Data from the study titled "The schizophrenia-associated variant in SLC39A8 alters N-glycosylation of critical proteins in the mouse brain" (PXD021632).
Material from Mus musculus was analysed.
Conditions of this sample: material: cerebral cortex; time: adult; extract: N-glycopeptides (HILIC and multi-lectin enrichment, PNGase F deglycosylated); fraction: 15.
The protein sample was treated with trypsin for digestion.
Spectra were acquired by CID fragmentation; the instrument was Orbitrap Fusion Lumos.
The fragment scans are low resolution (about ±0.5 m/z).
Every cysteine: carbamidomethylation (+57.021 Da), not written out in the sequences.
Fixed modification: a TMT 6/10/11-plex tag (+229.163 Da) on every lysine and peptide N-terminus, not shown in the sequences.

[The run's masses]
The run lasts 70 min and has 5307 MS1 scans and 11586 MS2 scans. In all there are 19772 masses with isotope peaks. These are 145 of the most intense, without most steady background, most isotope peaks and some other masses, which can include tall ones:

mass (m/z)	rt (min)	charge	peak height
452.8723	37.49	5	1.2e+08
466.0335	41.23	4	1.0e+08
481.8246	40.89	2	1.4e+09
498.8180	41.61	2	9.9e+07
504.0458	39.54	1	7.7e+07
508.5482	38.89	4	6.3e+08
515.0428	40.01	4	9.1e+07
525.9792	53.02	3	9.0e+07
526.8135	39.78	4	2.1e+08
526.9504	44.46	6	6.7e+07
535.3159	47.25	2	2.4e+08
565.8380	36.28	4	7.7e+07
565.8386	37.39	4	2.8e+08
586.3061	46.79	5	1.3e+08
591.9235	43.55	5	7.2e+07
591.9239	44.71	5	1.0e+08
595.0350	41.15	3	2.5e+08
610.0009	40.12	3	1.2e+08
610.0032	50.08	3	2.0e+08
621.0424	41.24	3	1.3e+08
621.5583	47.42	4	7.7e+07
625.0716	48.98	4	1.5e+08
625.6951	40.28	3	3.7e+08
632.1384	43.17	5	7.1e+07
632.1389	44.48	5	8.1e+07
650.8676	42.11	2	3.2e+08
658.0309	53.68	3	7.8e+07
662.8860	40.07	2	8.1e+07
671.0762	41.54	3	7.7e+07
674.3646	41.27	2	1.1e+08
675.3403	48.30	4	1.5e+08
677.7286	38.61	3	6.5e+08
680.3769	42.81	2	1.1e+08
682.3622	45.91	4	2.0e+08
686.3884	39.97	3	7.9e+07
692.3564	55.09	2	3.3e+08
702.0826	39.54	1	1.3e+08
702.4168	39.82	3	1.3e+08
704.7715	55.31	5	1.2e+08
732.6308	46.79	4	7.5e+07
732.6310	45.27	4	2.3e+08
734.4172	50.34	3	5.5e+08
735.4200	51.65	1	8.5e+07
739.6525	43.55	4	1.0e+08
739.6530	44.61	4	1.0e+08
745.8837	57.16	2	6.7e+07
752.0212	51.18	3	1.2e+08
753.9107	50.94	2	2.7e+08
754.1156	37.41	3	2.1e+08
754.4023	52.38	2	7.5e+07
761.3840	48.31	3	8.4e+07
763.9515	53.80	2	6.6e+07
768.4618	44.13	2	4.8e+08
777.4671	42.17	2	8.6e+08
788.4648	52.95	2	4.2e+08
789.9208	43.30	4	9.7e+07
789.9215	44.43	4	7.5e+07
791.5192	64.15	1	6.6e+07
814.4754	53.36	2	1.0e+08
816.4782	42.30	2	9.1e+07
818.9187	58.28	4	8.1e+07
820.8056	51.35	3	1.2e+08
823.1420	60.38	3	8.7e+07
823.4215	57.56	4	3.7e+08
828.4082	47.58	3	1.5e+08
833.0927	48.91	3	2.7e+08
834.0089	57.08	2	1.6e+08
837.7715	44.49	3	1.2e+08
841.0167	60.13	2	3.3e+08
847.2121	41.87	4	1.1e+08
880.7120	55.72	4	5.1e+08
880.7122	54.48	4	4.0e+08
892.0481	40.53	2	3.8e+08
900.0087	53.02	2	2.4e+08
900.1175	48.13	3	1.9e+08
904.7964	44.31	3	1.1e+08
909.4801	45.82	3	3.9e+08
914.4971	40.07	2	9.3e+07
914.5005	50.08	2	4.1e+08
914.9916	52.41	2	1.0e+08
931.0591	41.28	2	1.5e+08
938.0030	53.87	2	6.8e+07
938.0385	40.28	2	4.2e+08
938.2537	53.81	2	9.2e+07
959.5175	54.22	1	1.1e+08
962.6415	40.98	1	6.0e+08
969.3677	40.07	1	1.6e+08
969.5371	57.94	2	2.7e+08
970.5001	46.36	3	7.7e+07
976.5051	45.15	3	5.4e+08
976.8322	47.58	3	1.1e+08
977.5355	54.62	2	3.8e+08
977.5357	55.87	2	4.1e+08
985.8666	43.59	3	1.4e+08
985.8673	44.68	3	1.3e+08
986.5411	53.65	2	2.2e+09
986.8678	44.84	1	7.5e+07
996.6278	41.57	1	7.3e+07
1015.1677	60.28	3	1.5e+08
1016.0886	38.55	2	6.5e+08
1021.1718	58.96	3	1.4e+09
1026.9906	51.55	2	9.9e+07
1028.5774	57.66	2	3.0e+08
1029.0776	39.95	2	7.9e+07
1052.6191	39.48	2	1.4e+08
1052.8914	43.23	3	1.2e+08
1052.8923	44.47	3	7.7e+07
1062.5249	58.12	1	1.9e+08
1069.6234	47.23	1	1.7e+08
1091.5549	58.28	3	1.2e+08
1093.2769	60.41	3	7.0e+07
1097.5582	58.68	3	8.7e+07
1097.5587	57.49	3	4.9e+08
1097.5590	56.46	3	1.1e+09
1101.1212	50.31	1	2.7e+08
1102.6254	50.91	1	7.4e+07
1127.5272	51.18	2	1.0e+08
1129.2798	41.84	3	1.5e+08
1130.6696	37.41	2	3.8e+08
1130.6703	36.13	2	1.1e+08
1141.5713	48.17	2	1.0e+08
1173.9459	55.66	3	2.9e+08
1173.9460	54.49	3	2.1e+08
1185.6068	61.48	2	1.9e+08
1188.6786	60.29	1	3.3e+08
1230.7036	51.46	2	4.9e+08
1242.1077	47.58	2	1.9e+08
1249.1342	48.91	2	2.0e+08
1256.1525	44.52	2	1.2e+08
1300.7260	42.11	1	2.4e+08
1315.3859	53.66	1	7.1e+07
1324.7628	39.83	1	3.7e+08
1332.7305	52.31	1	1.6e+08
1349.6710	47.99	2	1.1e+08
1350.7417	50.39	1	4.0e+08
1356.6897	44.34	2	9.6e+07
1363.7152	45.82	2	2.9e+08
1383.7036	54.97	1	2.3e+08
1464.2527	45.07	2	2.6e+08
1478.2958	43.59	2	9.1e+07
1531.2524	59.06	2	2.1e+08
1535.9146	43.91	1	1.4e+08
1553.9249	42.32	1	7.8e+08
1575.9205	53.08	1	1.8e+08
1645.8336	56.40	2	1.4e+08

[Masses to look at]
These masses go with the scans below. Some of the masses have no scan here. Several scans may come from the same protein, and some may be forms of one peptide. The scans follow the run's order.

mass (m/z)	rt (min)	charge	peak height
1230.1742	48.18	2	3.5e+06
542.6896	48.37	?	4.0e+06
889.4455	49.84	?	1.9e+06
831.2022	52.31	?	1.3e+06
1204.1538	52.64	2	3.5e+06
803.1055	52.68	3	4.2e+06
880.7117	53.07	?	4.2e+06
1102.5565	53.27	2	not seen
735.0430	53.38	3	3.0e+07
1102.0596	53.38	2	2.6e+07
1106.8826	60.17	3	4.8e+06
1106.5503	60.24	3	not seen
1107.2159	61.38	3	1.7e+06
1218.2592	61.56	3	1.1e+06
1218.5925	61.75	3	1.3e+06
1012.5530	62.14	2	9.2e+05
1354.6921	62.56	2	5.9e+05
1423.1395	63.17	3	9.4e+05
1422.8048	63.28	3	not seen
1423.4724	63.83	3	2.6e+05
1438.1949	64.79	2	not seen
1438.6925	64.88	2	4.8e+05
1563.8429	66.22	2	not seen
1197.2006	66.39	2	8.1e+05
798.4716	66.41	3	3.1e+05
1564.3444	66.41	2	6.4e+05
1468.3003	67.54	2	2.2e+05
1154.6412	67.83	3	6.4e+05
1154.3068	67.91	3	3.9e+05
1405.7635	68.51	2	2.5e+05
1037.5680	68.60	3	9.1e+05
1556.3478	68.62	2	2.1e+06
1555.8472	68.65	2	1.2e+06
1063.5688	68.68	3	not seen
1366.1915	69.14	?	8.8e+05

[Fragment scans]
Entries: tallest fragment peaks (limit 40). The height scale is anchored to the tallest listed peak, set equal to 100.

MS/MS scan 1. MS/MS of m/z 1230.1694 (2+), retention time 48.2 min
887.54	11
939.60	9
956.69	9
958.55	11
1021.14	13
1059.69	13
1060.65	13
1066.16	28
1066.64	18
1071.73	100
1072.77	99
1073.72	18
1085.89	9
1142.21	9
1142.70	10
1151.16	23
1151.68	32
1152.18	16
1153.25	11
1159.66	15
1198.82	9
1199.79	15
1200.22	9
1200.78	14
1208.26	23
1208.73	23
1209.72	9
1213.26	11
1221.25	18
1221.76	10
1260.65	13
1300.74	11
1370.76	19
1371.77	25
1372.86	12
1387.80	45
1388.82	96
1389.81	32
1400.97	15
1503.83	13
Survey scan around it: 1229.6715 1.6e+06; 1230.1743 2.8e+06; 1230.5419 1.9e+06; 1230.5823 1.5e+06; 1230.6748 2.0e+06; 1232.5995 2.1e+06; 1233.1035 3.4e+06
Best candidate: VGVNKN[+0.9840]QTVTATFGYPFR selected as M+1 (possible, 45%); else VGVNKN[+0.9840]Q[+0.9840]TVTATFGYPFR (unlikely, 35%)
The extra dalton could be deamidation or an isotope peak.
Fragment matches under the best match:
887.54 → y7
958.55 → y8 +A
1059.69 → y9 +T
1387.80 → y12 +QTV
956.69 → b5
1071.73 → b6 +N[+0.9840]
1199.79 → b7 +Q
1300.74 → b8 +T
1370.76 → y12-17
939.60 → b5-17

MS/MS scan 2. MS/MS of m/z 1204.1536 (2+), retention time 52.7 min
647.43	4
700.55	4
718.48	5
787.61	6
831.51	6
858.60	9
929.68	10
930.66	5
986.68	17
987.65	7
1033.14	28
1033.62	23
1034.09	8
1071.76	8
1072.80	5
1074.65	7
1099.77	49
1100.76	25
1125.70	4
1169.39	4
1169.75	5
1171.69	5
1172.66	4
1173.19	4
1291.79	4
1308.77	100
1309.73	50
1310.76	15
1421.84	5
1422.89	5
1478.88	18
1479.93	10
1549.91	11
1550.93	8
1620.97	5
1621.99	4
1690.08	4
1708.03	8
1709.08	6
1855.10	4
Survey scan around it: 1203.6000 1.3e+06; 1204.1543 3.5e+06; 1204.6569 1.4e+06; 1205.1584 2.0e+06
Best candidate: IPIFSAAGLPHNEIAAQICR (confident, 99%)
Fragment matches:
647.43 → y5
718.48 → y6 +A
831.51 → y7 +I
1074.65 → y9 +NE
1308.77 → y11 +PH
1421.84 → y12 +L
1478.88 → y13 +G
1549.91 → y14 +A
1620.97 → y15 +A
1708.03 → y16 +S
1855.10 → y17 +F
1033.14 → y19(2+) +PI
700.55 → b4
787.61 → b5 +S
858.60 → b6 +A
929.68 → b7 +A
986.68 → b8 +G
1099.77 → b9 +L
1690.08 → b14
1291.79 → y11-17
1071.76 → a9
930.66 → b7+i
987.65 → b8+i
1100.76 → b9+i
1309.73 → y11+i
1422.89 → y12+i
1479.93 → y13+i
1550.93 → y14+i
1621.99 → y15+i
1709.08 → y16+i

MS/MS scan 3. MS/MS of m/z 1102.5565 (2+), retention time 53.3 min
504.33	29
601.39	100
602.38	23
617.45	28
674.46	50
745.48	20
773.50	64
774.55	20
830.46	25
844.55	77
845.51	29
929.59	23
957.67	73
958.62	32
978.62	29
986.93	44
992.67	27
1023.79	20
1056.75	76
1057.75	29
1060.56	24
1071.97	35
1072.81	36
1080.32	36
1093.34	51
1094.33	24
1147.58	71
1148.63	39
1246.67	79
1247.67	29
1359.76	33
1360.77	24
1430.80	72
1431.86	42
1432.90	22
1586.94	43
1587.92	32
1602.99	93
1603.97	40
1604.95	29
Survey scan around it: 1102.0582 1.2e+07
Best candidate: CNLGVAIVSMVNN[+0.9840]STTHR selected as M+1 (probable, 90%)
Fragment matches:
601.39 → y5
830.46 → y7 +NN[+0.9840]
1060.56 → y9 +MV
1147.58 → y10 +S
1246.67 → y11 +V
1359.76 → y12 +I
1430.80 → y13 +A
1586.94 → y15 +GV
504.33 → b2 +CN
617.45 → b3 +L
674.46 → b4 +G
773.50 → b5 +V
844.55 → b6 +A
957.67 → b7 +I
1056.75 → b8 +V
1602.99 → b13
745.48 → a5
929.59 → y8 or a7
1093.34 → prec-18(2+)
602.38 → y5+i
774.55 → b5+i
845.51 → b6+i
958.62 → b7+i
1057.75 → b8+i
1148.63 → y10+i
1247.67 → y11+i
1360.77 → y12+i
1431.86 → y13+i
1587.92 → y15+i
1603.97 → b13+i

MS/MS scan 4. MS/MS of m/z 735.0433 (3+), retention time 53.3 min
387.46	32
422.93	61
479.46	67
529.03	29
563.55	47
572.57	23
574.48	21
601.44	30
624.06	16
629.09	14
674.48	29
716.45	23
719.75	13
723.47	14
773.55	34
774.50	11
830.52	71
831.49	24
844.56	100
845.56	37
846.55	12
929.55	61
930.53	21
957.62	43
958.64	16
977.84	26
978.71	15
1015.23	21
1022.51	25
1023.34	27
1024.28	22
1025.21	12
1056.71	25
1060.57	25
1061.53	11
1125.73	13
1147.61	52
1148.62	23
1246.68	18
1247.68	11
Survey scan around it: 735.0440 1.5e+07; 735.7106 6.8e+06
Best candidate: CNLGVAIVSMVNN[+0.9840]STTHR (probable, 90%); else CNLGVAIVSMVN[+0.9840]NSTTHR (unlikely, 5%)
Too few site-determining ions to place the modification firmly.
Fragment matches under the best match:
601.44 → y5
716.45 → y6 +N[+0.9840]
830.52 → y7 +N
929.55 → y8 +V
1060.57 → y9 +M
1147.61 → y10 +S
574.48 → y10(2+)
1246.68 → y11 +V
624.06 → y11(2+)
674.48 → b4
773.55 → b5 +V
387.46 → b5(2+)
844.56 → b6 +A
422.93 → b6(2+)
957.62 → b7 +I
479.46 → b7(2+)
1056.71 → b8 +V
572.57 → b9(2+) +S
1015.23 → b17(2+)
1125.73 → b9-18
563.55 → b9-18(2+)
629.09 → b10-18(2+)
774.50 → b5+i
831.49 → y7+i
930.53 → y8+i
958.64 → b7+i
1061.53 → y9+i
1148.62 → y10+i
1247.68 → y11+i

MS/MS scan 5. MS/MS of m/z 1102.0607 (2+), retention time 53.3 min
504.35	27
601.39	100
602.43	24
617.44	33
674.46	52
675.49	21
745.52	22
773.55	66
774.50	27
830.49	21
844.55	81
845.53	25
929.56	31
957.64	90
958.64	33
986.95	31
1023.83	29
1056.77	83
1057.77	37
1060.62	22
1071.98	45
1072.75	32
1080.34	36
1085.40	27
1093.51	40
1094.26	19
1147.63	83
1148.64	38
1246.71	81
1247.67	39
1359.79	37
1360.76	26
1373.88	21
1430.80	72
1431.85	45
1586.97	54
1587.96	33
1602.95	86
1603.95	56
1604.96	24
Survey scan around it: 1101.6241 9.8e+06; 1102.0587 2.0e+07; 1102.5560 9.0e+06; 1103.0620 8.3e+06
Same neutral mass as scan 4, at another charge and at about the same time. Recurring here: that scan's b7, b8, y5, y7, y8, y9, y10 and y11.
Best candidate: CNLGVAIVSMVNN[+0.9840]STTHR (confident, 98%)
Fragment matches:
601.39 → y5
830.49 → y7 +NN[+0.9840]
929.56 → y8 +V
1060.62 → y9 +M
1147.63 → y10 +S
1246.71 → y11 +V
1359.79 → y12 +I
1430.80 → y13 +A
1586.97 → y15 +GV
504.35 → b2 +CN
617.44 → b3 +L
674.46 → b4 +G
773.55 → b5 +V
844.55 → b6 +A
957.64 → b7 +I
1056.77 → b8 +V
1373.88 → b11 +SMV
1602.95 → b13 +NN[+0.9840]
745.52 → a5
1093.51 → prec-18(2+)
602.43 → y5+i
675.49 → b4+i
774.50 → b5+i
845.53 → b6+i
958.64 → b7+i
1057.77 → b8+i
1148.64 → y10+i
1247.67 → y11+i
1360.76 → y12+i
1431.85 → y13+i
1587.96 → y15+i
1603.95 → b13+i

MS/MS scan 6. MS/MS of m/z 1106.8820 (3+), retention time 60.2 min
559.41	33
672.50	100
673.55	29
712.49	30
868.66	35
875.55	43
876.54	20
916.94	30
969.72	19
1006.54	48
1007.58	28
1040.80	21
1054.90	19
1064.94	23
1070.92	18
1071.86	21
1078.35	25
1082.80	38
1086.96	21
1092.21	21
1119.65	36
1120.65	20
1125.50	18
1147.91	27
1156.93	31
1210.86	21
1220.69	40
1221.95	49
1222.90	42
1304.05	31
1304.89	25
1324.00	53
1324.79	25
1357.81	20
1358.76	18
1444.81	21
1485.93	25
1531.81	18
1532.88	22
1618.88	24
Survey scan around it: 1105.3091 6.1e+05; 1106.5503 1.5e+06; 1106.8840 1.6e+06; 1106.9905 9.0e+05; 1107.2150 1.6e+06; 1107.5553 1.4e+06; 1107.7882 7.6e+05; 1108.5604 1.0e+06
Best candidate: ESLLPVTLQCN[+0.9840]LTSSSHTLMYSYWTR selected as M+1 (probable, 90%)
Fragment matches:
712.49 → y5
875.55 → y6 +Y
1006.54 → y7 +M
1119.65 → y8 +L
1220.69 → y9 +T
1357.81 → y10 +H
1444.81 → y11 +S
1531.81 → y12 +S
1618.88 → y13 +S
916.94 → y15(2+) +LT
1054.90 → y17(2+) +CN[+0.9840]
1324.00 → y22(2+)
559.41 → b3 +ESL
672.50 → b4 +L
868.66 → b6 +PV
969.72 → b7 +T
1082.80 → b8 +L
1210.86 → b9 +Q
1485.93 → b11 +CN[+0.9840]
1156.93 → b19(2+)
1221.95 → b20(2+) +M
1304.05 → b21(2+) +Y
1040.80 → b17-18(2+)
1147.91 → b19-18(2+)
673.55 → b4+i
876.54 → y6+i
1007.58 → y7+i
1120.65 → y8+i
1358.76 → y10+i
1532.88 → y12+i

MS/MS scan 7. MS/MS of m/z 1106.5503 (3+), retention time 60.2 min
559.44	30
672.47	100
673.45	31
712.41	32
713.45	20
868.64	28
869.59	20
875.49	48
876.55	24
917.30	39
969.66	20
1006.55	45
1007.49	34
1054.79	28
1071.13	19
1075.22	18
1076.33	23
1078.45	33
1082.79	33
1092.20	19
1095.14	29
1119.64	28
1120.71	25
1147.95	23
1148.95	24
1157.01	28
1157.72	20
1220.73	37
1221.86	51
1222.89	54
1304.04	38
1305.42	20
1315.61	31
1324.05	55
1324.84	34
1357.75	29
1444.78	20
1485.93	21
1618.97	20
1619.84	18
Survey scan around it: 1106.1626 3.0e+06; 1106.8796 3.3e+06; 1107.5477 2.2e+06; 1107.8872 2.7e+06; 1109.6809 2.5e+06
Best candidate: ESLLPVTLQCN[+0.9840]LTSSSHTLMYSYWTR (probable, 90%)
Fragment matches:
712.41 → y5
875.49 → y6 +Y
1006.55 → y7 +M
1119.64 → y8 +L
1220.73 → y9 +T
1357.75 → y10 +H
1444.78 → y11 +S
1618.97 → y13 +SS
917.30 → y15(2+) +LT
1324.05 → y22(2+)
559.44 → b3 +ESL
672.47 → b4 +L
868.64 → b6 +PV
969.66 → b7 +T
1082.79 → b8 +L
1485.93 → b11 +QCN[+0.9840]
1157.01 → b19(2+)
1304.04 → b21(2+) +MY
1147.95 → b19-18(2+)
1054.79 → y17(2+) or a8
673.45 → b4+i
713.45 → y5+i
869.59 → b6+i
876.55 → y6+i
1007.49 → y7+i
1120.71 → y8+i
1619.84 → y13+i

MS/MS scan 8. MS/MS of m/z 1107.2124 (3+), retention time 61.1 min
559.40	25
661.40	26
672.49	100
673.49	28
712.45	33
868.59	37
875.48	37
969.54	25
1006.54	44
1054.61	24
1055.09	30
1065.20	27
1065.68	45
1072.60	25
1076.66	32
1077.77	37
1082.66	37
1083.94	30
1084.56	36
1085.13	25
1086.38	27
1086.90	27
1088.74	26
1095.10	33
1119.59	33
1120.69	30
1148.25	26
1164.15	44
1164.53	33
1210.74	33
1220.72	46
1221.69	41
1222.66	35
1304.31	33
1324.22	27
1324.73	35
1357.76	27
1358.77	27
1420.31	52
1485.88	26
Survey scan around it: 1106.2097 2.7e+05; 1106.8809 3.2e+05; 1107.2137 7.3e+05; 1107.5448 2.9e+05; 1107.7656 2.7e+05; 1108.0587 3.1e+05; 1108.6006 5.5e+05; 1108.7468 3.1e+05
Best candidate: ESLLPVTLQCN[+0.9840]LTSSSHTLMYSYWTR selected as M+2 (probable, 85%); else ESLLPVTLQCNLTSSSHTLMYSYWTR selected as M+3 (unlikely, 5%)
The extra dalton could be deamidation or an isotope peak.
Fragment matches under the best match:
712.45 → y5
875.48 → y6 +Y
1006.54 → y7 +M
1119.59 → y8 +L
1220.72 → y9 +T
1357.76 → y10 +H
1054.61 → y17(2+)
559.40 → b3 +ESL
672.49 → b4 +L
868.59 → b6 +PV
969.54 → b7 +T
1082.66 → b8 +L
1210.74 → b9 +Q
1485.88 → b11 +CN[+0.9840]
673.49 → b4+i
1221.69 → y9+i
1358.77 → y10+i

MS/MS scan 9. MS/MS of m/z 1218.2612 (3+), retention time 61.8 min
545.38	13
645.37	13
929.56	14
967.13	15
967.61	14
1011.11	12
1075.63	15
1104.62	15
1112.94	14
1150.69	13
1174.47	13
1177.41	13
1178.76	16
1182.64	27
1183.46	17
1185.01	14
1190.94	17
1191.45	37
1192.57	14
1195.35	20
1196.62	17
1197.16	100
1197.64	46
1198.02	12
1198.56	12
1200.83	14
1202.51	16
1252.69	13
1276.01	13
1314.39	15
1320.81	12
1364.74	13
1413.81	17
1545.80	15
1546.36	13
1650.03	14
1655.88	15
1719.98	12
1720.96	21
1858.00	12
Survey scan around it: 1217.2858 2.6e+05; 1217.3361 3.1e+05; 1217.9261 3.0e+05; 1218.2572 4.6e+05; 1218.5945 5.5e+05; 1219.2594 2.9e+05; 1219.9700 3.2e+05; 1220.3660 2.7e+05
Best candidate: LSDQCTGLQGFLVFHSFGGGTGSGFTSLLM[+15.9949]ER selected as M+1 (possible, 40%); else LSDQCTGLQ[+0.9840]GFLVFHSFGGGTGSGFTSLLM[+15.9949]ER (unlikely, 10%)
The extra dalton could be deamidation or an isotope peak.
Fragment matches under the best match:
1314.39 → y12
1719.98 → y17
545.38 → b3 +LSD
1104.62 → b8
967.13 → b15(2+)
1112.94 → b18(2+) +SFG
1320.81 → b24(2+)
1196.62 → y11-17
645.37 → a4 or b10(2+)

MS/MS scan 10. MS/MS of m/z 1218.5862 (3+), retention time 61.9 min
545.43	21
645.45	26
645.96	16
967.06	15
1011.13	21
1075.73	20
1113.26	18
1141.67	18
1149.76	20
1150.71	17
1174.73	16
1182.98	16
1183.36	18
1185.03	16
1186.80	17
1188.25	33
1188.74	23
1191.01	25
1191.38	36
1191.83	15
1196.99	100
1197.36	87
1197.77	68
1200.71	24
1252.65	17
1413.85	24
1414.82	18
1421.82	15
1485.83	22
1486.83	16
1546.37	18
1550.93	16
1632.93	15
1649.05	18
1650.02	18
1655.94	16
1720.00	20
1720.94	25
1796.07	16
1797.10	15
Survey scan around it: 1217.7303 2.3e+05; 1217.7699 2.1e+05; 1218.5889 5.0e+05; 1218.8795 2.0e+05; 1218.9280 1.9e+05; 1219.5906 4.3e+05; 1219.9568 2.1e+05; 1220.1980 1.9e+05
Best candidate: LSDQ[+0.9840]CTGLQGFLVFHSFGGGTGSGFTSLLM[+15.9949]ER selected as M+1 (possible, 45%); else LSDQCTGLQ[+0.9840]GFLVFHSFGGGTGSGFTSLLM[+15.9949]ER selected as M+1 (unlikely, 35%)
Fragment matches under the best match:
1485.83 → y15
1632.93 → y16 +F
1720.00 → y17 +S
1655.94 → y31(2+)
545.43 → b3 +LSD
645.96 → b10(2+)
1550.93 → b12 +FL
1011.13 → b16(2+)
1113.26 → b18(2+) +FG
1141.67 → b19(2+) +G
1486.83 → y15+i
1720.94 → y17+i

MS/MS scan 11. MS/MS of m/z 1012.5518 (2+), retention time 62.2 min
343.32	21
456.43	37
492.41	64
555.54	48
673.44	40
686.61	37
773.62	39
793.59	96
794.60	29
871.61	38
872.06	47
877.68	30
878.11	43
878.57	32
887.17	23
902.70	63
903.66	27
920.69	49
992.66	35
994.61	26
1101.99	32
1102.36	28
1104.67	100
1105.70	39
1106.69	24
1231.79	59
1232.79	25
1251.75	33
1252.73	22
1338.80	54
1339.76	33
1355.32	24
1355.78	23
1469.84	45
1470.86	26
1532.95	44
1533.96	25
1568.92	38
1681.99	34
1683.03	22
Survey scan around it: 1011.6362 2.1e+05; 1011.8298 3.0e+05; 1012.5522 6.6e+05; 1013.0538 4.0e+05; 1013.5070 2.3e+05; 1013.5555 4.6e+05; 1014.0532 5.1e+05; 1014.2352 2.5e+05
Best candidate: IIVMSFPVDSVDIGFR (confident, 99%)
Fragment matches:
492.41 → y4
793.59 → y7 +SVD
1104.67 → y10 +PVD
1251.75 → y11 +F
1338.80 → y12 +S
1469.84 → y13 +M
1568.92 → y14 +V
1681.99 → y15 +I
343.32 → b1 +I
456.43 → b2 +I
555.54 → b3 +V
686.61 → b4 +M
773.62 → b5 +S
920.69 → b6 +F
1231.79 → b9 +PVD
1532.95 → b12 +SVD
902.70 → b6-18
794.60 → y7+i
903.66 → b6-18+i
1105.70 → y10+i
1232.79 → b9+i
1252.73 → y11+i
1339.76 → y12+i
1470.86 → y13+i
1533.96 → b12+i
1683.03 → y15+i

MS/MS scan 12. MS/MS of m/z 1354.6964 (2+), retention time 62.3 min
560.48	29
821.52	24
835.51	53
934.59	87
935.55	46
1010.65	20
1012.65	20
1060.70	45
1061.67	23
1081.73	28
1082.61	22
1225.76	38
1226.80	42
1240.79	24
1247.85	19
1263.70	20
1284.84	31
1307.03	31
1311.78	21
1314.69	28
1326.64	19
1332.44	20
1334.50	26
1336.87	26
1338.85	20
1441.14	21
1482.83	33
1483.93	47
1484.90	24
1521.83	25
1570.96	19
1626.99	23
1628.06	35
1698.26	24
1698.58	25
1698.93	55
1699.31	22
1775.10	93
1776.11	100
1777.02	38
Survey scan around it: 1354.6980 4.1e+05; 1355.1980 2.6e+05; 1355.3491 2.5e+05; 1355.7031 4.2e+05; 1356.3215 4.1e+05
Best candidate: QVGCFLFGCAISQSFTDIAK selected as M+1 (probable, 90%)
Fragment matches:
560.48 → y3 +IAK
1010.65 → y7
1225.76 → y9 +SQ
1338.85 → y10 +I
1626.99 → y13 +GCA
821.52 → b5
934.59 → b6 +L
1081.73 → b7 +F
1482.83 → b11
935.55 → b6+i
1082.61 → b7+i

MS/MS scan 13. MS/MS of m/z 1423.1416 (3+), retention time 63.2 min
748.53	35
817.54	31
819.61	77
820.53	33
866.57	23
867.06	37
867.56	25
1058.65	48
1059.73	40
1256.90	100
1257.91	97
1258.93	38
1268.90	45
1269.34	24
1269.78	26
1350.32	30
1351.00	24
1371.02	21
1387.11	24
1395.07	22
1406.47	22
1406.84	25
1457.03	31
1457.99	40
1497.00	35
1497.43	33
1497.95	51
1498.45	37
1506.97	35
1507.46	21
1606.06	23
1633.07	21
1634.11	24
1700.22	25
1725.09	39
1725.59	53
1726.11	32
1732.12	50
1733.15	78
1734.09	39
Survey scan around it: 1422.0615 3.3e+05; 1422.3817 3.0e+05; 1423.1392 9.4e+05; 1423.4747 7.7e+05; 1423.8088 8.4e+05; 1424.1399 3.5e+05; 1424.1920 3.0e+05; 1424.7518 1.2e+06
Best candidate: NSFGLAPAAPLQVHVPLSPNQTVEISLPLN[+0.9840]TVGSVLK (unlikely, 35%); else NSFGLAPAAPLQ[+0.9840]VHVPLSPNQTVEISLPLNTVGSVLK (unlikely, 25%); else NSFGLAPAAPLQVHVPLSPNQTVEISLPLNTVGSVLK selected as M+1 (unlikely, 5%); else NSFGLAPAAPLQVHVPLSPN[+0.9840]QTVEISLPLNTVGSVLK (unlikely, 5%)
Fragment matches under the best match:
1257.91 → y10
1371.02 → y11 +L
1457.99 → y12 +S
1700.22 → y14 +EI
1387.11 → y24(2+)
1725.09 → y31(2+)
748.53 → b5
819.61 → b6 +A
1058.65 → b9 +PAA
1633.07 → b14
1732.12 → b15 +V
866.57 → b15(2+)
1497.00 → b27-18(2+)
1268.90 → b11 or y22(2+)
820.53 → b6+i
1059.73 → b9+i
1258.93 → y10+i
1634.11 → b14+i

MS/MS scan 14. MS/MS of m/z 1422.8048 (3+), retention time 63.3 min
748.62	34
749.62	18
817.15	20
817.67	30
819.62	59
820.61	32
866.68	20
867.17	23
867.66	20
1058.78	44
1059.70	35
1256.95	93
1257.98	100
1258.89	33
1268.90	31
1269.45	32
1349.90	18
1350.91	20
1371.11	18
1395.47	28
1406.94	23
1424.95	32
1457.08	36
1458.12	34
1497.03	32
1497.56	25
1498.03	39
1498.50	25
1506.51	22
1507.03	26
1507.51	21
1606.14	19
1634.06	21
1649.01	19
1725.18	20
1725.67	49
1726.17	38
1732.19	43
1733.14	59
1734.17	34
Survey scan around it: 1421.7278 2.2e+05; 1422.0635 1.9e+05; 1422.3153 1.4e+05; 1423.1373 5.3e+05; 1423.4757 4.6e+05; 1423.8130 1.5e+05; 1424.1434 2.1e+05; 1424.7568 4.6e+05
Best candidate: NSFGLAPAAPLQVHVPLSPNQTVEISLPLNTVGSVLK (possible, 60%)
Fragment matches:
1256.95 → y10
1457.08 → y12 +SL
748.62 → b5
819.62 → b6 +A
1058.78 → b9 +PAA
1268.90 → b11 +PL
817.15 → b14(2+) +QVH
1732.19 → b15 +V
866.68 → b15(2+)
1497.03 → b27-18(2+)
749.62 → b5+i
820.61 → b6+i
1059.70 → b9+i
1458.12 → y12+i

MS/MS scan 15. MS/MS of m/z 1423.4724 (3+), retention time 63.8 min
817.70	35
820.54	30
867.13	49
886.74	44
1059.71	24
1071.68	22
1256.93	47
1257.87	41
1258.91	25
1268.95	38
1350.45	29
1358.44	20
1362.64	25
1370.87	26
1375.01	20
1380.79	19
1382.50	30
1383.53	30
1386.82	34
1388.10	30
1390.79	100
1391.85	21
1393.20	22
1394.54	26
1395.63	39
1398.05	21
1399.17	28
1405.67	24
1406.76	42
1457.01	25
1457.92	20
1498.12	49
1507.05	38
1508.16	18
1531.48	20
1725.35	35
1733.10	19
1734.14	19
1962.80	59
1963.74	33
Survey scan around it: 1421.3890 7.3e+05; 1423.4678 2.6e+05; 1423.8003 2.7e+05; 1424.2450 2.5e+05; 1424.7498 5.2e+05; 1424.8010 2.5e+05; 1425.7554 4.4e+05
Best candidate: N[+0.9840]SFGLAPAAPLQVHVPLSPN[+0.9840]QTVEISLPLNTVGSVLK (possible, 50%); else N[+0.9840]SFGLAPAAPLQVHVPLSPNQ[+0.9840]TVEISLPLNTVGSVLK (unlikely, 20%); else N[+0.9840]SFGLAPAAPLQVHVPLSPNQTVEISLPLN[+0.9840]TVGSVLK (unlikely, 10%)
Too few site-determining ions to place the modification firmly.
Fragment matches under the best match:
1256.93 → y10
1457.01 → y12 +SL
1071.68 → y18(2+)
1268.95 → y22(2+)
1386.82 → y24(2+) +HV
1725.35 → y31(2+)
1962.80 → y36(2+)
820.54 → b6
1059.71 → b9 +PAA
817.70 → b14(2+)
1733.10 → b15 +V
867.13 → b15(2+)
1350.45 → b24(2+)
1406.76 → b25(2+) +I
1507.05 → b27(2+) +SL
1380.79 → b12-17
1498.12 → b27-18(2+)
1398.05 → b12 or b25-18(2+)
1257.87 → y10+i
1457.92 → y12+i
1734.14 → b15+i

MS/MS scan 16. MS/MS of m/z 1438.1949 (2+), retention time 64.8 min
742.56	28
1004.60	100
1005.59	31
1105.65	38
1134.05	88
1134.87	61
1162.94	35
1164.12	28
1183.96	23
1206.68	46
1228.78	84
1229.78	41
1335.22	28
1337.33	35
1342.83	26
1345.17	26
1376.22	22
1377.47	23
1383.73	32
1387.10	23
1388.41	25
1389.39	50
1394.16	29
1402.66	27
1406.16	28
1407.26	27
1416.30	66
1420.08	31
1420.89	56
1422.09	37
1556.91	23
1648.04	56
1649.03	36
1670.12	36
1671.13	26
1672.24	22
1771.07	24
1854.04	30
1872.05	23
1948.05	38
Best candidate: FFAFWGQDLNTLTTPLECGGESR (probable, 90%)
Fragment matches:
1004.60 → y9
1105.65 → y10 +T
1206.68 → y11 +T
1420.89 → y13 +TL
1648.04 → y15 +LN
1948.05 → y18 +GQD
742.56 → b4
1228.78 → b8
1556.91 → b11 +LNT
1670.12 → b12 +L
1771.07 → b13 +T
1872.05 → b14 +T
1854.04 → b14-18
1005.59 → y9+i
1229.78 → b8+i
1422.09 → y13+i
1649.03 → y15+i
1671.13 → b12+i

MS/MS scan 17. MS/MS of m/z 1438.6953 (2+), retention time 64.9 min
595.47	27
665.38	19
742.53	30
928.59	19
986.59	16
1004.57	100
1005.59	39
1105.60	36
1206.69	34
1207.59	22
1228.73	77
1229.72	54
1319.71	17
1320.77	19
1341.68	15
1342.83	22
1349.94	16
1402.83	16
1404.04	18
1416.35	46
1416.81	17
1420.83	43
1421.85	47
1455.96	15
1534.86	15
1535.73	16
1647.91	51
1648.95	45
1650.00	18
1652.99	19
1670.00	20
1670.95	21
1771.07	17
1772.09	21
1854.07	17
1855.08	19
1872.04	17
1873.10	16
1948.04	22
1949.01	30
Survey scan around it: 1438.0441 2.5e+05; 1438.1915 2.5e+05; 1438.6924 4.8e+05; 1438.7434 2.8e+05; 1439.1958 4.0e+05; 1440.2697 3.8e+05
Best candidate: FFAFWGQDLNTLTTPLECGGESR selected as M+1 (confident, 98%)
Fragment matches:
665.38 → y6
1004.57 → y9 +PLE
1105.60 → y10 +T
1206.69 → y11 +T
1319.71 → y12 +L
1420.83 → y13 +T
1534.86 → y14 +N
1647.91 → y15 +L
1948.04 → y18 +GQD
595.47 → b3 +FFA
742.53 → b4 +F
928.59 → b5 +W
1228.73 → b8 +GQD
1341.68 → b9 +L
1455.96 → b10 +N
1670.00 → b12 +TL
1771.07 → b13 +T
1872.04 → b14 +T
986.59 → y9-18
1402.83 → y13-18
1652.99 → b12-17
1854.07 → b14-18
1005.59 → y9+i
1207.59 → y11+i
1229.72 → b8+i
1421.85 → y13+i
1535.73 → y14+i
1648.95 → y15+i
1670.95 → b12+i
1772.09 → b13+i
1873.10 → b14+i
1949.01 → y18+i

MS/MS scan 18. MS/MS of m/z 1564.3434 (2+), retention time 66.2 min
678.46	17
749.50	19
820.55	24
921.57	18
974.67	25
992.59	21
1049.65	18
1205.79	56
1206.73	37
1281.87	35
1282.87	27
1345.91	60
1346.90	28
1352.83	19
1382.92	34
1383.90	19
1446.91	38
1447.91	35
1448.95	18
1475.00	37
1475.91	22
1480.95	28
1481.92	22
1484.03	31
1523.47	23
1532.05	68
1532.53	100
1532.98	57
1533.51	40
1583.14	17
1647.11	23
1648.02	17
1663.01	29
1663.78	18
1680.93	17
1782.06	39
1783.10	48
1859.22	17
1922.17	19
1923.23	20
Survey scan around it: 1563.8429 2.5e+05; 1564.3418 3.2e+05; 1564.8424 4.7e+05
Best candidate: YVWAATAGGVFQSITPVEIDM[+15.9949]IVGK selected as M+1 (probable, 90%)
Fragment matches:
1345.91 → y10
1446.91 → y11 +T
1647.11 → y13 +SI
1922.17 → y15 +FQ
678.46 → b3 +YVW
749.50 → b4 +A
820.55 → b5 +A
921.57 → b6 +T
992.59 → b7 +A
1049.65 → b8 +G
1205.79 → b10 +GV
1352.83 → b11 +F
1480.95 → b12 +Q
1680.93 → b14 +SI
1782.06 → b15 +T
974.67 → b7-18
1663.01 → b14-18
1206.73 → b10+i
1346.90 → y10+i
1447.91 → y11+i
1481.92 → b12+i
1648.02 → y13+i
1783.10 → b15+i
1923.23 → y15+i

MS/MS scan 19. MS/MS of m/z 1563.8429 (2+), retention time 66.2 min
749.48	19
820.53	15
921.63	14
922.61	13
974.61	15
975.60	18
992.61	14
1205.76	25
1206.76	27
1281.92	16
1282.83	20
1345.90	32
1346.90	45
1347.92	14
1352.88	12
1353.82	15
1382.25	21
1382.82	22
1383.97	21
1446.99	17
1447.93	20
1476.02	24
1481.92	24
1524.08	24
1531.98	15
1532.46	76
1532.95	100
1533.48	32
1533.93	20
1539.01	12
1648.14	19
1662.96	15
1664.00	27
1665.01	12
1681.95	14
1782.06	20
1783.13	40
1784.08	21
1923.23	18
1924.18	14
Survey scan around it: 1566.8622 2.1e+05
Best candidate: YVWAATAGGVFQSITPVEIDM[+15.9949]IVGK (probable, 90%)
Fragment matches:
1345.90 → y10
1446.99 → y11 +T
749.48 → b4
820.53 → b5 +A
921.63 → b6 +T
992.61 → b7 +A
1205.76 → b10 +GGV
1352.88 → b11 +F
1782.06 → b15
974.61 → b7-18
975.60 → b7-17
1662.96 → b14-18
1664.00 → b14-17
1665.01 → b14-17+i

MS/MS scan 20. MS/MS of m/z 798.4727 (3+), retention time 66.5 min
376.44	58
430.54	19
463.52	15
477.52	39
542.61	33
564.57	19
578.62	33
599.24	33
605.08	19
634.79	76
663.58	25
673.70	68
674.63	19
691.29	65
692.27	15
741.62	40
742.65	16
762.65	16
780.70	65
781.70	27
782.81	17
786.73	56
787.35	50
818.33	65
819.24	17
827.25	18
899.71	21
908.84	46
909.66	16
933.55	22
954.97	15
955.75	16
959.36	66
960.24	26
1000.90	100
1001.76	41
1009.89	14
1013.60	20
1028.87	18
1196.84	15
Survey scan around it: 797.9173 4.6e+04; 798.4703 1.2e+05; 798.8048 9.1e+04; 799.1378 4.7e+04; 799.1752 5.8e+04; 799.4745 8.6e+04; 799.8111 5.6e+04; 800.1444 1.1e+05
Best candidate: TLELLVNAIAINSAYTTK (probable, 90%)
Fragment matches:
376.44 → y1 +K
477.52 → y2 +T
578.62 → y3 +T
741.62 → y4 +Y
899.71 → y6 +SA
1013.60 → y7 +N
1196.84 → b9
599.24 → b9(2+)
634.79 → b10(2+) +A
691.29 → b11(2+) +I
827.25 → b14(2+) +NSA
908.84 → b15(2+) +Y
959.36 → b16(2+) +T
1009.89 → b17(2+) +T
818.33 → b14-18(2+)
1000.90 → b17-18(2+)
742.65 → y4+i

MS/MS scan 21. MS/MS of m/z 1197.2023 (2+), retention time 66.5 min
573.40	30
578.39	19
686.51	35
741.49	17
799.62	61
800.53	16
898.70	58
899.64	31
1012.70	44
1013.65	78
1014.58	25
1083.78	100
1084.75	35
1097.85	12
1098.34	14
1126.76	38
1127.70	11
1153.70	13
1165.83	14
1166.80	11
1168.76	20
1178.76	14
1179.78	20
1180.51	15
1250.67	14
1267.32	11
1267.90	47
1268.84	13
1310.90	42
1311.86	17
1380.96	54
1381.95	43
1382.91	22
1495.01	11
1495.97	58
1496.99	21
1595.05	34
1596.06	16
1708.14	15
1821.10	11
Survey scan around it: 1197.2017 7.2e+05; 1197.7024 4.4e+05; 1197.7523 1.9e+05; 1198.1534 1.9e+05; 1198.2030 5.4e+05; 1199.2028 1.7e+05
The same neutral mass as scan 20, in a different charge state and at about the same time. Recurring here: scan 20's y3, y4, y6 and y7.
Best candidate: TLELLVNAIAINSAYTTK (confident, 99%)
Fragment matches:
578.39 → y3 +TTK
741.49 → y4 +Y
899.64 → y6 +SA
1013.65 → y7 +N
1126.76 → y8 +I
1310.90 → y10 +IA
1381.95 → y11 +A
1495.97 → y12 +N
1595.05 → y13 +V
1708.14 → y14 +L
1821.10 → y15 +L
573.40 → b3 +TLE
686.51 → b4 +L
799.62 → b5 +L
898.70 → b6 +V
1012.70 → b7 +N
1083.78 → b8 +A
1267.90 → b10 +IA
1380.96 → b11 +I
1495.01 → b12 +N
1178.76 → b9-18
1179.78 → b9-17 or y9-18
800.53 → b5+i
1014.58 → y7+i
1084.75 → b8+i
1127.70 → y8+i
1268.84 → b10+i
1311.86 → y10+i
1382.91 → y11+i
1496.99 → y12+i
1596.06 → y13+i

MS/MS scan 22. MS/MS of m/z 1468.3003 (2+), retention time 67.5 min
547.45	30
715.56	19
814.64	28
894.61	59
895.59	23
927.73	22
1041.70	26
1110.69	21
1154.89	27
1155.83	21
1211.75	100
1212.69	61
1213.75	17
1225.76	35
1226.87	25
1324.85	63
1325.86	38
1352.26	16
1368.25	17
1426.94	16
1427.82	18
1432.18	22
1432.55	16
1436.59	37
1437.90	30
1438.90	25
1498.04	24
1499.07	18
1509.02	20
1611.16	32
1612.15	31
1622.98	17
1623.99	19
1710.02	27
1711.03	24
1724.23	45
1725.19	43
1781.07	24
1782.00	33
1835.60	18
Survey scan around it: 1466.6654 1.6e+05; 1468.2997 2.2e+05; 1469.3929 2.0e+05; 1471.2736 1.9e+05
Best candidate: GLFPAVLNLASNALITTN[+0.9840]ATCGEK selected as M+1 (likely, 80%); else GLFPAVLNLASN[+0.9840]ALITTN[+0.9840]ATCGEK (unlikely, 10%)
The extra dalton could be deamidation or an isotope peak.
Fragment matches under the best match:
894.61 → y6
1110.69 → y8 +TN[+0.9840]
1211.75 → y9 +T
1324.85 → y10 +I
1437.90 → y11 +L
1509.02 → y12 +A
1622.98 → y13 +N
1710.02 → y14 +S
1781.07 → y15 +A
547.45 → b3 +GLF
715.56 → b5 +PA
814.64 → b6 +V
927.73 → b7 +L
1041.70 → b8 +N
1154.89 → b9 +L
1225.76 → b10 +A
1426.94 → b12 +SN
1498.04 → b13 +A
1611.16 → b14 +L
1724.23 → b15 +I
895.59 → y6+i
1155.83 → b9+i
1212.69 → y9+i
1226.87 → b10+i
1325.86 → y10+i
1438.90 → y11+i
1499.07 → b13+i
1612.15 → b14+i
1623.99 → y13+i
1711.03 → y14+i
1725.19 → b15+i
1782.00 → y15+i

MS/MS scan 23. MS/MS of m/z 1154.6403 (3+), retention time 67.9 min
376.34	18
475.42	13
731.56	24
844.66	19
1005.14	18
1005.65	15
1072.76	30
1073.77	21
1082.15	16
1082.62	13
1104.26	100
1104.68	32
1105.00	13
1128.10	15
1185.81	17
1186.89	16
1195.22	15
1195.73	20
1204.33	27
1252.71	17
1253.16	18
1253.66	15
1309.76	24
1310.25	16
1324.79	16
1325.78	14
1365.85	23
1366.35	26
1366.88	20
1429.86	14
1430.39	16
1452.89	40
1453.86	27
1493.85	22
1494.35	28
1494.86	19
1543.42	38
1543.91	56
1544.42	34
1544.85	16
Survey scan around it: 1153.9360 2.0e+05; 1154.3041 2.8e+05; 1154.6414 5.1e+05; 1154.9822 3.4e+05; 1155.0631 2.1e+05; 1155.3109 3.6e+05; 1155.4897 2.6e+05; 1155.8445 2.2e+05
Best candidate: AHVTLGCAADVQPVQTGLDLLDILQQVK selected as M+1 (possible, 50%); else AHVTLGCAADVQ[+0.9840]PVQTGLDLLDILQQVK (unlikely, 15%); else AHVTLGCAADVQPVQ[+0.9840]TGLDLLDILQQVK (unlikely, 15%)
Fragment matches under the best match:
376.34 → y1 +K
475.42 → y2 +V
731.56 → y4 +QQ
844.66 → y5 +L
1072.76 → y7 +DI
1185.81 → y8 +L
1005.14 → y16(2+)
1324.79 → b11
1452.89 → b12 +Q
1082.15 → b19(2+)
1195.22 → b21(2+) +LL
1252.71 → b22(2+) +D
1365.85 → b24(2+) +IL
1429.86 → b25(2+) +Q
1493.85 → b26(2+) +Q
1543.42 → b27(2+) +V
1073.77 → y7+i
1186.89 → y8+i
1325.78 → b11+i
1453.86 → b12+i

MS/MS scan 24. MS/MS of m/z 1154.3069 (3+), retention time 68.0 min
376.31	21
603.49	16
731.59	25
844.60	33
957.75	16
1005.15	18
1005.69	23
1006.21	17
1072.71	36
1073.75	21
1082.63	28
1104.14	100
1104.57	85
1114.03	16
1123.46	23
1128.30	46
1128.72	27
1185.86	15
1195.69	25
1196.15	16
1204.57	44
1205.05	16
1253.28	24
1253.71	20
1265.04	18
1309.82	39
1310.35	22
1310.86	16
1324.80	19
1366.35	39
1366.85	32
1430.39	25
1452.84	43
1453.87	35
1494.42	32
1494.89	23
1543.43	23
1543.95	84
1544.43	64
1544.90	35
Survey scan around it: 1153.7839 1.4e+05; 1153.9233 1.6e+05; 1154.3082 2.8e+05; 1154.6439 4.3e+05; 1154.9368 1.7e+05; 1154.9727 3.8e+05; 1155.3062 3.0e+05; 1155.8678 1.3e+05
Best candidate: AHVTLGCAADVQPVQTGLDLLDILQQVK (probable, 90%)
Fragment matches:
376.31 → y1 +K
603.49 → y3 +QV
731.59 → y4 +Q
844.60 → y5 +L
957.75 → y6 +I
1072.71 → y7 +D
1185.86 → y8 +L
1005.15 → y16(2+)
1324.80 → b11
1452.84 → b12 +Q
1543.43 → b27(2+)
1073.75 → y7+i
1453.87 → b12+i

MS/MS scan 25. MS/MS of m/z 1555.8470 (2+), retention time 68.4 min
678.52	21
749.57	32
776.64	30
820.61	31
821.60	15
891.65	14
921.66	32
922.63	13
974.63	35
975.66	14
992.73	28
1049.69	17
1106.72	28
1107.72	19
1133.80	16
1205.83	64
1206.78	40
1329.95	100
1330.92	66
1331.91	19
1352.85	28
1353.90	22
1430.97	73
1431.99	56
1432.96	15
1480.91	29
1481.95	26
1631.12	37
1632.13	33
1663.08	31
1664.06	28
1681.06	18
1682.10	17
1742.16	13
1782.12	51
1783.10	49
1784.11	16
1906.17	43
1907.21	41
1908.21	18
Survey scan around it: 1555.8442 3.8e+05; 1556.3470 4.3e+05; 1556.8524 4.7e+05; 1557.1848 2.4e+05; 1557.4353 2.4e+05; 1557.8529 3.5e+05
Relative to scan 19, this peptide measures about 15.99 Da lighter. Shared peaks include scan 19's b4, b5, b6, b7, b10, b11 and b15. Shifted by that mass: that scan's y10 to 1329.95, y11 to 1430.97.
Best candidate: YVWAATAGGVFQSITPVEIDMIVGK (confident, 99%)
Fragment matches:
776.64 → y5
891.65 → y6 +D
1133.80 → y8 +EI
1329.95 → y10 +PV
1430.97 → y11 +T
1631.12 → y13 +SI
1906.17 → y15 +FQ
678.52 → b3 +YVW
749.57 → b4 +A
820.61 → b5 +A
921.66 → b6 +T
992.73 → b7 +A
1049.69 → b8 +G
1106.72 → b9 +G
1205.83 → b10 +V
1352.85 → b11 +F
1480.91 → b12 +Q
1681.06 → b14 +SI
1782.12 → b15 +T
1742.16 → y14-17
974.63 → b7-18
1663.08 → b14-18
821.60 → b5+i
922.63 → b6+i
975.66 → b7-18+i
1107.72 → b9+i
1206.78 → b10+i
1330.92 → y10+i
1353.90 → b11+i
1431.99 → y11+i
1481.95 → b12+i
1632.13 → y13+i
1682.10 → b14+i
1783.10 → b15+i
1907.21 → y15+i

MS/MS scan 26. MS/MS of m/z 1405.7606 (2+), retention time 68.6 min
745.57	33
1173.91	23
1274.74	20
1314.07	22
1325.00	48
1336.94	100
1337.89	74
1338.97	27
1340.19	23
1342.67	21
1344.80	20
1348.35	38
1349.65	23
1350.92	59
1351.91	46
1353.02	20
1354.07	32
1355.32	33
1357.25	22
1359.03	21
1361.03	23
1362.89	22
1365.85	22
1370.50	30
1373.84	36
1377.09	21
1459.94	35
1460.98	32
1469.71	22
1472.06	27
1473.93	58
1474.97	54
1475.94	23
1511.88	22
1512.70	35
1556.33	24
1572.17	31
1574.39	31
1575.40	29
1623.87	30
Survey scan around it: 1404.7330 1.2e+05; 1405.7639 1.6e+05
Best candidate: LVATMPLFANADPN[+0.9840]FVTAMLSK (unlikely, 20%); else LVATMPLFANADPNFVTAMLSK selected as M+1 (unlikely, 10%); else LVATMPLFAN[+0.9840]ADPNFVTAMLSK (unlikely, 5%)
Fragment matches under the best match:
745.57 → b5
1173.91 → b9
1359.03 → b11 +NA
1473.93 → b12 +D
1474.97 → b12+i

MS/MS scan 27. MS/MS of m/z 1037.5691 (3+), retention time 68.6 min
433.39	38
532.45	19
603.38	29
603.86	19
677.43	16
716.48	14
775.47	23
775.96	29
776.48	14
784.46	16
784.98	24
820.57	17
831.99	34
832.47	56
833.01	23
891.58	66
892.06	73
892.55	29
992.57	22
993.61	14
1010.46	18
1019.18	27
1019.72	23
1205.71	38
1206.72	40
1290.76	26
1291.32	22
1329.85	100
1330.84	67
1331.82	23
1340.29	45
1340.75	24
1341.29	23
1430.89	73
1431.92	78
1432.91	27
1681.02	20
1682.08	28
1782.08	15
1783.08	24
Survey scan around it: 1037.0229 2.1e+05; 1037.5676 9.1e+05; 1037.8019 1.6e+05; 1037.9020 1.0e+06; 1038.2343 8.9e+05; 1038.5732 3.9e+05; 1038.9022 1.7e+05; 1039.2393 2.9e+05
The same neutral mass as scan 25, at another charge and at about the same time. Recurring here: that scan's b5, b7, b10, b14, b15, y6, y10 and y11.
Best candidate: YVWAATAGGVFQSITPVEIDMIVGK (probable, 90%)
Fragment matches:
433.39 → y2 +GK
532.45 → y3 +V
891.58 → y6 +DMI
1329.85 → y10
1430.89 → y11 +T
820.57 → b5
992.57 → b7 +TA
1205.71 → b10 +GGV
603.38 → b10(2+)
784.46 → b13(2+) +FQS
1681.02 → b14 +I
1782.08 → b15 +T
775.47 → b13-18(2+)
831.99 → b14-18(2+)
993.61 → b7+i
1330.84 → y10+i
1431.92 → y11+i

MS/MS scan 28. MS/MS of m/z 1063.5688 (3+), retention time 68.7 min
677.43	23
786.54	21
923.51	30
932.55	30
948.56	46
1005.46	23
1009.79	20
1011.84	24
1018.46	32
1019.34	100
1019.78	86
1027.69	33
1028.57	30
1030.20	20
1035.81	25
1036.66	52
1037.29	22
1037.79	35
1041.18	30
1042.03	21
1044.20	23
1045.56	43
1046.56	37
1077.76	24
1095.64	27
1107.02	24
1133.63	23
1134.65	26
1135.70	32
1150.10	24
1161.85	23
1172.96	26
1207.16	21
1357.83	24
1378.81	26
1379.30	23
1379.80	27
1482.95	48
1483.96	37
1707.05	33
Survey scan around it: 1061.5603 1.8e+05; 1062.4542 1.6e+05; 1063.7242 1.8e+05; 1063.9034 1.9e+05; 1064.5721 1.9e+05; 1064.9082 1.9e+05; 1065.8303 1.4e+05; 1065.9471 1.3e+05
Best candidate: NNIDVFYFSTLYPLHVLFVEDGK (probable, 90%)
Fragment matches:
677.43 → y4
923.51 → y6 +FV
1036.66 → y7 +L
1135.70 → y8 +V
1482.95 → y11 +PLH
932.55 → b6
1095.64 → b7 +Y
1707.05 → b12
1027.69 → b15(2+) +PLH
1133.63 → b17(2+) +VL
1207.16 → b18(2+) +F
1378.81 → b21(2+) +VED
1483.96 → y11+i

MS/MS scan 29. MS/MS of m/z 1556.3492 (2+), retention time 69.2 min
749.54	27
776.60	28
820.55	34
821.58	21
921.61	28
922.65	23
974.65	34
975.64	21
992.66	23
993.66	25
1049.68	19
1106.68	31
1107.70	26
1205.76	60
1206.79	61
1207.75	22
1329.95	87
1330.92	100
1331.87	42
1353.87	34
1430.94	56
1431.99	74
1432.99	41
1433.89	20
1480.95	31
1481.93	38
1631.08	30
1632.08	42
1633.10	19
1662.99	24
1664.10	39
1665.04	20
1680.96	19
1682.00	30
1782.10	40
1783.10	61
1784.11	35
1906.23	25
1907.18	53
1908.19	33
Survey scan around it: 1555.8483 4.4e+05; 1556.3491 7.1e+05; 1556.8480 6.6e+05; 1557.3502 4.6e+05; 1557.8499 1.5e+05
Best candidate: YVWAATAGGVFQSITPVEIDMIVGK selected as M+1 (probable, 90%)
Fragment matches:
776.60 → y5
1329.95 → y10
1430.94 → y11 +T
1631.08 → y13 +SI
1906.23 → y15 +FQ
749.54 → b4
820.55 → b5 +A
921.61 → b6 +T
992.66 → b7 +A
1049.68 → b8 +G
1106.68 → b9 +G
1205.76 → b10 +V
1480.95 → b12 +FQ
1680.96 → b14 +SI
1782.10 → b15 +T
974.65 → b7-18
1662.99 → b14-18
821.58 → b5+i
975.64 → b7-18+i
1107.70 → b9+i

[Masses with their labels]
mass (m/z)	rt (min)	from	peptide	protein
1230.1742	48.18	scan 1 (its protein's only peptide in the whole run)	VGVNKN[+0.9840]QTVTATFGYPFR selected as M+1 (only a guess)	Sypl1, if the peptide is right (rests on one peptide)
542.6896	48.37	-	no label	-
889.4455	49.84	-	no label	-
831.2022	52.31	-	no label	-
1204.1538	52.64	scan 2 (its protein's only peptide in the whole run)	IPIFSAAGLPHNEIAAQICR	Atp6v1b2 (or a close relative) (rests on one peptide)
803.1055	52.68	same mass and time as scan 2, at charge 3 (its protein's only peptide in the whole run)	IPIFSAAGLPHNEIAAQICR	Atp6v1b2 (or a close relative) (rests on one peptide)
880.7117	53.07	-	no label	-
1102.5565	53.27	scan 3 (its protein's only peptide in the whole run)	CNLGVAIVSMVNN[+0.9840]STTHR selected as M+1	Slc17a7 (rests on one peptide)
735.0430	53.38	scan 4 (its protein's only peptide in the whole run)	CNLGVAIVSMVNN[+0.9840]STTHR (site uncertain)	Slc17a7 (rests on one peptide)
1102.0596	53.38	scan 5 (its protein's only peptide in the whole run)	CNLGVAIVSMVNN[+0.9840]STTHR	Slc17a7 (rests on one peptide)
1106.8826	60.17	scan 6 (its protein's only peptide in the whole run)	ESLLPVTLQCN[+0.9840]LTSSSHTLMYSYWTR selected as M+1	Nptn (rests on one peptide)
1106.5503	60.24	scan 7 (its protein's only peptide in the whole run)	ESLLPVTLQCN[+0.9840]LTSSSHTLMYSYWTR	Nptn (rests on one peptide)
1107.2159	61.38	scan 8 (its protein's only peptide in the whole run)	ESLLPVTLQCN[+0.9840]LTSSSHTLMYSYWTR selected as M+2	Nptn (rests on one peptide)
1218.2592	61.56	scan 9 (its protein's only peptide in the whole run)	LSDQCTGLQGFLVFHSFGGGTGSGFTSLLM[+15.9949]ER selected as M+1 (only a guess)	Tuba4a, if the peptide is right (rests on one peptide)
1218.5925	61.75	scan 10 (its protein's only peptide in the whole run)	LSDQ[+0.9840]CTGLQGFLVFHSFGGGTGSGFTSLLM[+15.9949]ER selected as M+1 (only a guess)	Tuba4a, if the peptide is right (rests on one peptide)
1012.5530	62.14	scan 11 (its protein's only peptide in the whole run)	IIVMSFPVDSVDIGFR	Dnajc6 (rests on one peptide)
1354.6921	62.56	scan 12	QVGCFLFGCAISQSFTDIAK selected as M+1	-
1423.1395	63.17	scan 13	NSFGLAPAAPLQVHVPLSPNQTVEISLPLN[+0.9840]TVGSVLK (only a guess)	Ap1b1, if the peptide is right
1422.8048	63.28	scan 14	NSFGLAPAAPLQVHVPLSPNQTVEISLPLNTVGSVLK (uncertain)	Ap1b1, if the peptide is right
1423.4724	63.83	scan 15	N[+0.9840]SFGLAPAAPLQVHVPLSPN[+0.9840]QTVEISLPLNTVGSVLK (only a guess)	Ap1b1, if the peptide is right
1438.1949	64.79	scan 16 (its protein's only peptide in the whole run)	FFAFWGQDLNTLTTPLECGGESR	Pdpr (rests on one peptide)
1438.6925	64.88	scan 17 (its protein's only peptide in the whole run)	FFAFWGQDLNTLTTPLECGGESR selected as M+1	Pdpr (rests on one peptide)
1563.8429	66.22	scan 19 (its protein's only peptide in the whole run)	YVWAATAGGVFQSITPVEIDM[+15.9949]IVGK	Pfn2 (rests on one peptide)
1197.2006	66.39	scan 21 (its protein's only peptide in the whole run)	TLELLVNAIAINSAYTTK	Atp2b2 (rests on one peptide)
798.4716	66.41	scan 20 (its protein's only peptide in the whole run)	TLELLVNAIAINSAYTTK	Atp2b2 (rests on one peptide)
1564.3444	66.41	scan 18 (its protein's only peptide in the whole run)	YVWAATAGGVFQSITPVEIDM[+15.9949]IVGK selected as M+1	Pfn2 (rests on one peptide)
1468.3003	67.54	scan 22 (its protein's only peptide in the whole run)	GLFPAVLNLASNALITTN[+0.9840]ATCGEK selected as M+1 (uncertain)	Lama2 (rests on one peptide)
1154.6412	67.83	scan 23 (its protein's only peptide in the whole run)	AHVTLGCAADVQPVQTGLDLLDILQQVK selected as M+1 (modification uncertain)	Cnp (rests on one peptide)
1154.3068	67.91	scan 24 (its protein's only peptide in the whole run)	AHVTLGCAADVQPVQTGLDLLDILQQVK	Cnp (rests on one peptide)
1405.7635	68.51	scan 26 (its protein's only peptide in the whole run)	LVATMPLFANADPN[+0.9840]FVTAMLSK (only a guess)	Hcn1, if the peptide is right (rests on one peptide)
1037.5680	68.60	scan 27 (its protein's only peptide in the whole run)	YVWAATAGGVFQSITPVEIDMIVGK	Pfn2 (rests on one peptide)
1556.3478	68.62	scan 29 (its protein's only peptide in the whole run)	YVWAATAGGVFQSITPVEIDMIVGK selected as M+1	Pfn2 (rests on one peptide)
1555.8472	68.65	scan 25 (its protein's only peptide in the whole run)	YVWAATAGGVFQSITPVEIDMIVGK	Pfn2 (rests on one peptide)
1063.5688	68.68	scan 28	NNIDVFYFSTLYPLHVLFVEDGK	Ap1b1
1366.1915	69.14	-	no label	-